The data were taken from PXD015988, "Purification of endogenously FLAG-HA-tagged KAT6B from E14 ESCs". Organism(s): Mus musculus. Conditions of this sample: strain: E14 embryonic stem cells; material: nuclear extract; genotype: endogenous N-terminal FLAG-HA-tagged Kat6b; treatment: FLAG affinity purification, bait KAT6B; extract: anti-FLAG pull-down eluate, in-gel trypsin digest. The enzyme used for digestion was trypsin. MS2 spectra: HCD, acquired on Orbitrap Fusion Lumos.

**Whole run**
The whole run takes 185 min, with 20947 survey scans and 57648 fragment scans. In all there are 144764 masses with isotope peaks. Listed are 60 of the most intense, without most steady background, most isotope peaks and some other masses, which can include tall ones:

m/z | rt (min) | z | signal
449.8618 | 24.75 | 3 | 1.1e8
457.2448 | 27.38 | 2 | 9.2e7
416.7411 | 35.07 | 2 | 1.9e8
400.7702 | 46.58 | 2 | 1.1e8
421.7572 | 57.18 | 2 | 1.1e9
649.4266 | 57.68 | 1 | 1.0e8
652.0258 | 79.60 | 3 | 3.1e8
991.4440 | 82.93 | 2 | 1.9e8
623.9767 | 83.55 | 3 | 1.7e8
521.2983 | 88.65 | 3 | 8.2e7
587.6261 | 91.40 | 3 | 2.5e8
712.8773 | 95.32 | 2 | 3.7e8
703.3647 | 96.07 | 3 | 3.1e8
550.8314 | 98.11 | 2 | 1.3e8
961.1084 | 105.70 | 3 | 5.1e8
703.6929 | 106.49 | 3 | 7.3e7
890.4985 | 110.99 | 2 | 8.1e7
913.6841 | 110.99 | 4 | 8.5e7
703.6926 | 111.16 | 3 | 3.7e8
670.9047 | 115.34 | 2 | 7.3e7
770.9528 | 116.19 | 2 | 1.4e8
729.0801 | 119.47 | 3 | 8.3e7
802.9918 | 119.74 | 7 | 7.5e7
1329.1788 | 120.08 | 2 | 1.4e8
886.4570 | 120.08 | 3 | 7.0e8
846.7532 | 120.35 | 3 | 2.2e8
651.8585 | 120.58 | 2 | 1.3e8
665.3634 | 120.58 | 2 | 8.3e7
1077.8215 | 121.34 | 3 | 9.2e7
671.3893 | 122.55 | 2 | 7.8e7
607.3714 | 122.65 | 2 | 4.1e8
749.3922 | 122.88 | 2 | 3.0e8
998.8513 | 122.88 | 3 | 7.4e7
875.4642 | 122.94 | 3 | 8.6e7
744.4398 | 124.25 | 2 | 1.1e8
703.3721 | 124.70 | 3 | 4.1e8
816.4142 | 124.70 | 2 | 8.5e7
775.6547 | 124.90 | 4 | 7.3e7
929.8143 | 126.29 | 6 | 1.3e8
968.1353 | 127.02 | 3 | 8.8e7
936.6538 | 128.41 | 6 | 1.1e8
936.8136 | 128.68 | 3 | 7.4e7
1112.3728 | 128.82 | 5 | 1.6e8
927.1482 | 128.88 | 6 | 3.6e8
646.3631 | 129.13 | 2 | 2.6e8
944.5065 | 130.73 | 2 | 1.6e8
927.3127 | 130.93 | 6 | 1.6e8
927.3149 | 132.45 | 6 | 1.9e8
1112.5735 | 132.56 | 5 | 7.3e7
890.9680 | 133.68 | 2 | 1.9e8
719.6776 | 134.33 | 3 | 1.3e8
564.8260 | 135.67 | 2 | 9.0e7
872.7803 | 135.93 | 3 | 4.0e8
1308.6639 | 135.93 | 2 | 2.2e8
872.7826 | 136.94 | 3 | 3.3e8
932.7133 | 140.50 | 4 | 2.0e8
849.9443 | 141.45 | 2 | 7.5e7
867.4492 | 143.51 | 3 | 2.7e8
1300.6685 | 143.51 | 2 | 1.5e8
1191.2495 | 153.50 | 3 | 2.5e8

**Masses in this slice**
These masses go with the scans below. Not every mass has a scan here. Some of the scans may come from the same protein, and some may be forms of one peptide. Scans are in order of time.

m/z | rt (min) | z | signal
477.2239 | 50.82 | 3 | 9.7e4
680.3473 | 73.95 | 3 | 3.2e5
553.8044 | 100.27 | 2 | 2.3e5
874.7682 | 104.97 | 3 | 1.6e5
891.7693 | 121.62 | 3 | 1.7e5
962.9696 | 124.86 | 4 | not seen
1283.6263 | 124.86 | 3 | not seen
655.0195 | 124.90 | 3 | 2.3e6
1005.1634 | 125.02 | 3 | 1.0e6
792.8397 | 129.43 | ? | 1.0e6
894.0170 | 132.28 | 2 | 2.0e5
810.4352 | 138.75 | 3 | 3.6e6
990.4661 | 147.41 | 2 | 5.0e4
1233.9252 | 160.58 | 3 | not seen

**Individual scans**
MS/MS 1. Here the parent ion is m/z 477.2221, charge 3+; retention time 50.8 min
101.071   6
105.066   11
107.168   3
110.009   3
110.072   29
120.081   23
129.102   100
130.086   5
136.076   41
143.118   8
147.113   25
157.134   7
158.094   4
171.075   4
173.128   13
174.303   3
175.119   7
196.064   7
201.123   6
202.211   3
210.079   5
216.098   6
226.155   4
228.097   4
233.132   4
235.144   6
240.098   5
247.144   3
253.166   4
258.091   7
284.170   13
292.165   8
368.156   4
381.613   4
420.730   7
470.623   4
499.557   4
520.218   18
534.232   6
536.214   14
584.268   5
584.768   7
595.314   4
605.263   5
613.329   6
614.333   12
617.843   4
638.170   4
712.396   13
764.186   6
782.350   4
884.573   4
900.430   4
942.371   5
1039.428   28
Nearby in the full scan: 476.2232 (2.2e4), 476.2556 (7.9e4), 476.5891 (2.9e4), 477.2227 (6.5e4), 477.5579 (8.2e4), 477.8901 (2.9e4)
Peptide candidates: {"VYKPC[Carbamidomethyl]FVC[Carbamidomethyl]NDK": 0.99}
From: Retinoic acid receptor gamma (Rarg, P18911)
What each peak is: 120.081 imm F, 129.102 y1-H2O, 130.086 y1-NH3, 136.076 imm Y, 147.113 y1, 235.144 a2, 520.218 y8²⁺, 536.214 y4, 584.268 y9²⁺, 584.768 b9²⁺, 782.350 y6, 942.371 y7, 1039.428 y8

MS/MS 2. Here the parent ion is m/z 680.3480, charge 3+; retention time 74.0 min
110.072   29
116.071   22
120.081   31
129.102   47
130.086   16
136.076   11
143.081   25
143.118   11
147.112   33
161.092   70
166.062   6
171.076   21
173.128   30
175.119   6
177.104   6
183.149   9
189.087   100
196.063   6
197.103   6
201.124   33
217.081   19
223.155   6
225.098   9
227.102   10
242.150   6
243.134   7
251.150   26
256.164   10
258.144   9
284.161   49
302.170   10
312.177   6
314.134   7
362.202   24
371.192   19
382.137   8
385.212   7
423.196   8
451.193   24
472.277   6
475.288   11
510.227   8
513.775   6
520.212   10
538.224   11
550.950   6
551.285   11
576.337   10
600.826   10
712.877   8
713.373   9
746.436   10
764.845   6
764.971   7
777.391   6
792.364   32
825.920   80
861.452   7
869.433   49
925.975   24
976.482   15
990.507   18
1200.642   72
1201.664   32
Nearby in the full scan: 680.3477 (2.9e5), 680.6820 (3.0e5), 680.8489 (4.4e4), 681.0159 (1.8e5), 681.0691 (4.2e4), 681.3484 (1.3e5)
Peptide candidates: {"TSLSPESHPIEDGITLSQK": 0.99}
From: PWWP domain-containing DNA repair factor 3A (Pwwp3a, Q6DID5)
What each peak is: 110.072 imm H, 129.102 y1-H2O, 130.086 y1-NH3, 147.112 y1, 161.092 a2, 171.076 b2-H2O, 173.128 int(SL-CO), 189.087 b2, 197.103 int(SH-CO), 201.124 int(SL), 217.081 int(ES), 225.098 int(SH), 227.102 int(PE), 243.134 int(IE), 258.144 y2-NH3, 284.161 b3-H2O, 302.170 b3, 314.134 int(SPE), 362.202 y3, 371.192 b4-H2O, 451.193 int(PESH), 475.288 y4, 576.337 y5, 600.826 y11²⁺, 712.877 y13²⁺, 713.373 y13²⁺ isotope, 746.436 y7, 777.391 y14²⁺, 825.920 y15²⁺, 869.433 y16²⁺, 925.975 y17²⁺, 990.507 y9, 1200.642 y11

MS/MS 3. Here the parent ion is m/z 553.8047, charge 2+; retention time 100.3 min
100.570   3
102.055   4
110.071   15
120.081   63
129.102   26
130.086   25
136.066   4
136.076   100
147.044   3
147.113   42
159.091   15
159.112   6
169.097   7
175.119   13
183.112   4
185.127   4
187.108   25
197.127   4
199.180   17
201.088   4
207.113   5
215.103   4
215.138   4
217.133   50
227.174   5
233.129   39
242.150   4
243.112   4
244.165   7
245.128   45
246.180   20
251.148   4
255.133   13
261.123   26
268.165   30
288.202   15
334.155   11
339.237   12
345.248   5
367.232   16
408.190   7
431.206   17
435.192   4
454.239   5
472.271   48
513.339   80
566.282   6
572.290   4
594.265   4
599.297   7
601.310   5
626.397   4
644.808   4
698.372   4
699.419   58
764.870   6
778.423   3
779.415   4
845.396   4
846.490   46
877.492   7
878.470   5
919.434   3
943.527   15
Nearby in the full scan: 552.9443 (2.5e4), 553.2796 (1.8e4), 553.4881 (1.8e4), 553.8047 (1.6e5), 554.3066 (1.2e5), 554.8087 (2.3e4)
Peptide candidates: {"YPFWPAVVK": 0.99}
From: PWWP domain-containing DNA repair factor 3A (Pwwp3a, Q6DID5)
What each peak is: 120.081 imm F, 129.102 y1-H2O, 130.086 y1-NH3, 136.076 imm Y, 147.113 y1, 159.091 imm W, 169.097 int(PA), 217.133 int(PF-CO), 233.129 a2, 243.112 b2-H2O, 245.128 int(PF), 246.180 y2, 261.123 b2, 268.165 int(PAV), 334.155 int(FW), 345.248 y3, 367.232 int(PAVV), 408.190 b3, 431.206 int(PFW), 472.271 y8²⁺, 513.339 y5, 594.265 b4, 599.297 int(PFWPA), 699.419 y6, 846.490 y7, 943.527 y8

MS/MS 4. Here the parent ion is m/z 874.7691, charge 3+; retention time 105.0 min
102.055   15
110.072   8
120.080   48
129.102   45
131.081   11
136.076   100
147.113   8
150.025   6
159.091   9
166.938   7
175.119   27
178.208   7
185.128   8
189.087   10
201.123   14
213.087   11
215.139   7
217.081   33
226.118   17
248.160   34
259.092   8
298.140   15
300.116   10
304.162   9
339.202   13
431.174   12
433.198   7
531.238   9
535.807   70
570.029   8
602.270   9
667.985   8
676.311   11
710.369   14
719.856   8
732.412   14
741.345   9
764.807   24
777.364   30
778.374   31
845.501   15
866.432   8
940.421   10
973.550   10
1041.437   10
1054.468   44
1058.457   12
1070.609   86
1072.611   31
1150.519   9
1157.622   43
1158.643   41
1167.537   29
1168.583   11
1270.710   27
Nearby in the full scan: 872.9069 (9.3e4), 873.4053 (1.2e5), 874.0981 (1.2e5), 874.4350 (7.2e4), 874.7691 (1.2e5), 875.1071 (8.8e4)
Peptide candidates: {"EVKEEGSPDSYELSPQLEELITK with an M+2 precursor": 0.90}
From: Retinoic acid receptor gamma (Rarg, P18911)
What each peak is: 102.055 a1, 129.102 y1-H2O, 136.076 imm Y, 147.113 y1, 201.123 a2, 213.087 int(PD), 215.139 int(IT), 226.118 int(PQ), 248.160 y2, 259.092 int(EE), 300.116 int(SPD), 339.202 b3-H2O, 535.807 y9²⁺, 602.270 b11-H2O²⁺, 710.369 int(PQLEEL), 732.412 y6, 741.345 b7-H2O, 845.501 y7, 973.550 y8, 1041.437 b10-NH3, 1058.457 b10, 1070.609 y9, 1157.622 y10, 1270.710 y11

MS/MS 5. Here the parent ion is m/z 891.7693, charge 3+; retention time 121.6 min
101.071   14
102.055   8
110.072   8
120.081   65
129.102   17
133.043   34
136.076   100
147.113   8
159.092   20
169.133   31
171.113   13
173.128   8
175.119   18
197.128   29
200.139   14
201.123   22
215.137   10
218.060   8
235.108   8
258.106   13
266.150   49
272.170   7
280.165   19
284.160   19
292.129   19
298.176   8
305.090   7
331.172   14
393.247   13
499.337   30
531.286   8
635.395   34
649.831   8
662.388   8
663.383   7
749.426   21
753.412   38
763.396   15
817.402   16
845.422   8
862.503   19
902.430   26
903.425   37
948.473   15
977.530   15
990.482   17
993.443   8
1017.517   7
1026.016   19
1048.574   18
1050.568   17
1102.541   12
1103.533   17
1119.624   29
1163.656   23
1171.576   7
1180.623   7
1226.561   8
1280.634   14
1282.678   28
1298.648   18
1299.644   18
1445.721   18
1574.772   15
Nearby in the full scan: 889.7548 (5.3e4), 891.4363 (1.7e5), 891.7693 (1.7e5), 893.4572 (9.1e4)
Peptide candidates: {"LGC[Carbamidomethyl]GSFAGSFLEYYAADISYPVRK with an M+2 precursor": 0.99}
From: PWWP domain-containing DNA repair factor 3A (Pwwp3a, Q6DID5)
What each peak is: 102.055 imm E, 120.081 imm F, 129.102 y1-H2O, 133.043 imm C(cam), 136.076 imm Y, 147.113 y1, 171.113 b2, 258.106 int(AAD), 292.129 int(GSF), 305.090 int(C[Carbamidomethyl]GS), 499.337 y4, 662.388 y5, 749.426 y6, 862.503 y7, 977.530 y8, 1048.574 y9, 1119.624 y10, 1226.561 b12, 1282.678 y11, 1445.721 y12, 1574.772 y13

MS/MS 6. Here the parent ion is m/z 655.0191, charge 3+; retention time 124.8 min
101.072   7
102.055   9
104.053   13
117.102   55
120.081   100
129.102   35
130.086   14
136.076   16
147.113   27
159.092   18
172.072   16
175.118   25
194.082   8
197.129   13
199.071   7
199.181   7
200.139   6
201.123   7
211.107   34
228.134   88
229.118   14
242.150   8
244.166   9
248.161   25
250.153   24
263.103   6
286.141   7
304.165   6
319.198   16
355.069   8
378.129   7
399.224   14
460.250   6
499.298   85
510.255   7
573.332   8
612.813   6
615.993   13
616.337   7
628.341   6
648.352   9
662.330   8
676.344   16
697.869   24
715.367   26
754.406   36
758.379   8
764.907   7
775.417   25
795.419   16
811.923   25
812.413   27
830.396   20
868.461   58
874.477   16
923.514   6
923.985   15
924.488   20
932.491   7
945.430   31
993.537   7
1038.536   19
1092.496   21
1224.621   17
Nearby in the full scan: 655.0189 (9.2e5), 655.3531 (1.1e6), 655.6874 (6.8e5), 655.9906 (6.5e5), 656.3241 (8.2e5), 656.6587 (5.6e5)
Peptide candidates: {"VQLDLGLWDKFSELATK": 0.99}
From: Retinoic acid receptor gamma (Rarg, P18911)
What each peak is: 101.072 imm Q, 102.055 imm E, 120.081 imm F, 129.102 y1-H2O, 130.086 y1-NH3, 147.113 y1, 159.092 imm W, 200.139 a2, 201.123 int(LD-CO), 211.107 b2-NH3, 228.134 b2, 229.118 int(LD), 242.150 int(QL), 248.161 y2, 286.141 int(DLG), 319.198 y3, 399.224 int(LDLG), 612.813 y10²⁺, 648.352 y6, 697.869 y12²⁺, 754.406 y13²⁺, 795.419 y7, 811.923 y14²⁺, 868.461 y15²⁺, 923.514 y8, 923.985 y16-NH3²⁺, 924.488 y16-NH3²⁺ isotope, 932.491 y16²⁺, 1038.536 y9, 1224.621 y10

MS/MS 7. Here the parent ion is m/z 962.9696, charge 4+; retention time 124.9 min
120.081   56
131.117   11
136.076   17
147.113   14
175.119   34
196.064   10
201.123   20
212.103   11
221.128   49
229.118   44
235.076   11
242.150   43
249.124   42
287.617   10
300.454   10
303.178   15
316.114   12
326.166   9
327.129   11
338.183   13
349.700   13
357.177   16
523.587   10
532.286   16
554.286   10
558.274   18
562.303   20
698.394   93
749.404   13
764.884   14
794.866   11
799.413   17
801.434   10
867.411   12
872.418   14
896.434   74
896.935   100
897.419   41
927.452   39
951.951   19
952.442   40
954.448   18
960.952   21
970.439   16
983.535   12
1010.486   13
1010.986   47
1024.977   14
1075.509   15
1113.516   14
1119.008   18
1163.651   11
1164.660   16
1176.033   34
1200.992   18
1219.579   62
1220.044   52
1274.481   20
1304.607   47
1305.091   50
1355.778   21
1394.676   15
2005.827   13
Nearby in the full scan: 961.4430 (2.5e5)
Peptide candidates: {"LQDISELLATGVGLSDSEVEPDGEHN[Deamidated]TTELPQAVAGR": 0.15, "LQDISELLATGVGLSDSEVEPDGEHNTTELPQAVAGR with an M+1 precursor": 0.15}
A deamidated peptide is hard to tell from a heavier isotope of the unmodified one.
From: Suppressor of SWI4 1 homolog (Ppan, Q91YU8), if the peptide is right
What each peak is under the best match: 175.119 y1, 242.150 b2, 303.178 y3, 349.700 y7²⁺, 357.177 b3, 698.394 y7, 799.413 b7, 896.935 y17²⁺, 952.442 y18-H2O²⁺, 983.535 b9, 1010.986 y19²⁺, 1075.509 y20²⁺, 1119.008 y21²⁺, 1220.044 y23²⁺, 1305.091 y25²⁺, 1394.676 y13

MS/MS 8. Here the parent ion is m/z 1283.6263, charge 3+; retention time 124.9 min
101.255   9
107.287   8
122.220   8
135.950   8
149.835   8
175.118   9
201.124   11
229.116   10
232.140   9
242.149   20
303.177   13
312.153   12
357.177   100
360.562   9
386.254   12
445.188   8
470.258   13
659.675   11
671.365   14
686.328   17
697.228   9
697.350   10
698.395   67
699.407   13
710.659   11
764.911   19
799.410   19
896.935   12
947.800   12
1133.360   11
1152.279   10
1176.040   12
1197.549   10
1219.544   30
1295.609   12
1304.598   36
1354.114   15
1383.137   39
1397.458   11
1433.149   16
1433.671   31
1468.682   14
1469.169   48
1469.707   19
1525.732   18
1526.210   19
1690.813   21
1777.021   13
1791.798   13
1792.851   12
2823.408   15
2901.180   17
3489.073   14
Peptide candidates: {"LQDISELLATGVGLSDSEVEPDGEHN[Deamidated]TTELPQAVAGR": 0.45}
From: Suppressor of SWI4 1 homolog (Ppan, Q91YU8), if the peptide is right
What each peak is: 175.118 y1, 201.124 int(IS), 229.116 int(DI), 232.140 y2, 242.149 b2, 303.177 y3, 357.177 b3, 445.188 int(DISE), 470.258 b4, 686.328 b6, 698.395 y7, 799.410 b7, 896.935 y17²⁺, 1354.114 b26²⁺, 1383.137 y27²⁺, 1433.671 y28²⁺, 1469.169 y29²⁺, 1525.732 y30²⁺, 1792.851 y17

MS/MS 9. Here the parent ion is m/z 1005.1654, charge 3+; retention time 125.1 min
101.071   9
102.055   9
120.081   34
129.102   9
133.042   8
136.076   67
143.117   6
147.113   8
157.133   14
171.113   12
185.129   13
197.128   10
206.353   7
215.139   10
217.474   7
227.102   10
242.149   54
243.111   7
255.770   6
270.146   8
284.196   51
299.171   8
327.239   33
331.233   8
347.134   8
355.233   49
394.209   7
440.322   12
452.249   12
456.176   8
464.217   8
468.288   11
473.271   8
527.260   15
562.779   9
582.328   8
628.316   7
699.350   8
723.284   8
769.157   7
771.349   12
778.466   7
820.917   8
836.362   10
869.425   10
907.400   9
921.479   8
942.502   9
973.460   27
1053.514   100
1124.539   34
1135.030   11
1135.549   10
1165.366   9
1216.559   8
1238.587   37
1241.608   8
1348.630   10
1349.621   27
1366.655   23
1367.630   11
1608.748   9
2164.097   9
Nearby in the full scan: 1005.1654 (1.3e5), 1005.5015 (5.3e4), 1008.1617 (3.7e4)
Peptide candidates: {"LGLALNYSVFYYEIQNAPEQAC[Carbamidomethyl]HLAK with an M+1 precursor": 0.45, "LGLALNYSVFYYEIQ[Deamidated]NAPEQAC[Carbamidomethyl]HLAK": 0.10}
A deamidated peptide is hard to tell from a heavier isotope of the unmodified one.
From: 14-3-3 protein gamma (Ywhag, P61982), if the peptide is right
What each peak is under the best match: 101.071 imm Q, 102.055 imm E, 120.081 imm F, 129.102 y1-H2O, 133.042 imm C(cam), 136.076 imm Y, 143.117 a2, 147.113 y1, 157.133 int(LA-CO), 171.113 b2, 185.129 int(LA), 227.102 int(PE), 242.149 int(IQ), 243.111 int(QN), 284.196 b3, 299.171 int(ALN), 327.239 a4, 331.233 y3, 355.233 b4, 456.176 int(YYE), 468.288 y4, 527.260 y9²⁺, 562.779 y10²⁺, 628.316 y5, 723.284 int(PEQAC[Carbamidomethyl]H), 1053.514 y9, 1124.539 y10, 1238.587 y11, 1348.630 y12-H2O, 1349.621 y12-NH3, 1366.655 y12

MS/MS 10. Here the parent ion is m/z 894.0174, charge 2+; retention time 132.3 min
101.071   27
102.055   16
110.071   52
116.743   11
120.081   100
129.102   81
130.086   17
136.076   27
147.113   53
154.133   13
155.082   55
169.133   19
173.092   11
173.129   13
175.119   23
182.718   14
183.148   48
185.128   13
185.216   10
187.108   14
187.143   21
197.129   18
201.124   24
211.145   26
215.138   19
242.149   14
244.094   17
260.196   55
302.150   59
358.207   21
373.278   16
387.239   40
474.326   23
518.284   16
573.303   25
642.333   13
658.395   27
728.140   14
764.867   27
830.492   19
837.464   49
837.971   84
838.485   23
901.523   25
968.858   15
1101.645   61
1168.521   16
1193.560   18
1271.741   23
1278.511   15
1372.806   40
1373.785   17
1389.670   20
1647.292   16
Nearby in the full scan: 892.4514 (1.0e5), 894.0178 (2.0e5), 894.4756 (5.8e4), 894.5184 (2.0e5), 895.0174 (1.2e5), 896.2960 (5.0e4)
Peptide candidates: {"LPGFTGLSIADQITLLK": 0.99}
From: Retinoic acid receptor gamma (Rarg, P18911)
What each peak is: 101.071 imm Q, 120.081 imm F, 129.102 y1-H2O, 130.086 y1-NH3, 147.113 y1, 183.148 a2, 211.145 b2, 260.196 y2, 302.150 int(PGF), 373.278 y3, 474.326 y4, 573.303 b6, 830.492 y7, 837.464 y16²⁺, 837.971 y16²⁺ isotope, 901.523 y8, 1101.645 y10, 1271.741 y12, 1372.806 y13

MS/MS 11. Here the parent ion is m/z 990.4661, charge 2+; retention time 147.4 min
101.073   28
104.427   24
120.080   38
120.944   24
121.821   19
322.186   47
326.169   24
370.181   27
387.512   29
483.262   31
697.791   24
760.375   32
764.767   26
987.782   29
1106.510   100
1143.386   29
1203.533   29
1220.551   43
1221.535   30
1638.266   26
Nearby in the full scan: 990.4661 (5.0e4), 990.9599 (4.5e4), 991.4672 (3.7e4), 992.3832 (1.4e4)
Peptide candidates: {"C[Pyro-carbamidomethyl]LLINYNPDSQELDFR": 0.40}
From: Suppressor of SWI4 1 homolog (Ppan, Q91YU8), if the peptide is right
What each peak is: 120.080 imm F, 322.186 y2, 370.181 b3, 483.262 b4, 760.375 b6, 1106.510 y9, 1203.533 y10-NH3, 1220.551 y10

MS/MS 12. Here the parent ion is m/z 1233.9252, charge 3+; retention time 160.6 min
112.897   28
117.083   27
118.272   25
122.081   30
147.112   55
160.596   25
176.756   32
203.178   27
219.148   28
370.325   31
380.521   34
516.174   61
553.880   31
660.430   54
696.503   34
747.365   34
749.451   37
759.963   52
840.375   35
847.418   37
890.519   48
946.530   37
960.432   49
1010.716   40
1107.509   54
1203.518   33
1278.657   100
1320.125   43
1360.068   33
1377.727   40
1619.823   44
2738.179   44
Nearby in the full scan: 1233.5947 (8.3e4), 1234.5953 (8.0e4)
Peptide candidates: {"KNDIGDAM[Oxidation]VFC[Carbamidomethyl]LNNAEAAEEIVDC[Carbamidomethyl]ITESLSILK with an M+1 precursor": 0.90}
From: U2 snRNP-associated SURP motif-containing protein (U2surp, Q6NV83)
What each peak is: 147.112 y1, 660.430 y6, 840.375 b15²⁺, 890.519 y8, 960.432 b9, 1107.509 b10, 1278.657 y11, 1377.727 y12

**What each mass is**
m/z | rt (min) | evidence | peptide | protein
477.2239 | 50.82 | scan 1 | VYKPC[Carbamidomethyl]FVC[Carbamidomethyl]NDK | Rarg
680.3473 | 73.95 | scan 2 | TSLSPESHPIEDGITLSQK | Pwwp3a
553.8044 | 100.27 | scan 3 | YPFWPAVVK | Pwwp3a
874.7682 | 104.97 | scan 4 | EVKEEGSPDSYELSPQLEELITK with an M+2 precursor | Rarg
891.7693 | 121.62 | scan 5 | LGC[Carbamidomethyl]GSFAGSFLEYYAADISYPVRK with an M+2 precursor | Pwwp3a
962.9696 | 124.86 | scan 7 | LQDISELLATGVGLSDSEVEPDGEHN[Deamidated]TTELPQAVAGR (only a guess) | Ppan, if the peptide is right
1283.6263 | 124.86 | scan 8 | LQDISELLATGVGLSDSEVEPDGEHN[Deamidated]TTELPQAVAGR (only a guess) | Ppan, if the peptide is right
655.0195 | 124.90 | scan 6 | VQLDLGLWDKFSELATK | Rarg
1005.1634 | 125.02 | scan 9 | LGLALNYSVFYYEIQNAPEQAC[Carbamidomethyl]HLAK with an M+1 precursor (only a guess) | Ywhag, if the peptide is right
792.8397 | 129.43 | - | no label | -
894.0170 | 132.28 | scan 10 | LPGFTGLSIADQITLLK | Rarg
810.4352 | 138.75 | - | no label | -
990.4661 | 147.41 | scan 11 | C[Pyro-carbamidomethyl]LLINYNPDSQELDFR (only a guess) | Ppan, if the peptide is right
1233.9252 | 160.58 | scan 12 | KNDIGDAM[Oxidation]VFC[Carbamidomethyl]LNNAEAAEEIVDC[Carbamidomethyl]ITESLSILK with an M+1 precursor | U2surp

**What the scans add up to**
- Scans 1, 4, 6 and 10: 4 peptides of Retinoic acid receptor gamma (Rarg, P18911). These scans cover residues 86-96, 170-192, 220-236 and 248-264 of its 458 residues.
- Scans 2, 3 and 5: 3 peptides of PWWP domain-containing DNA repair factor 3A (Pwwp3a, Q6DID5). These scans cover residues 102-120, 394-402 and 471-494 of its 682 residues.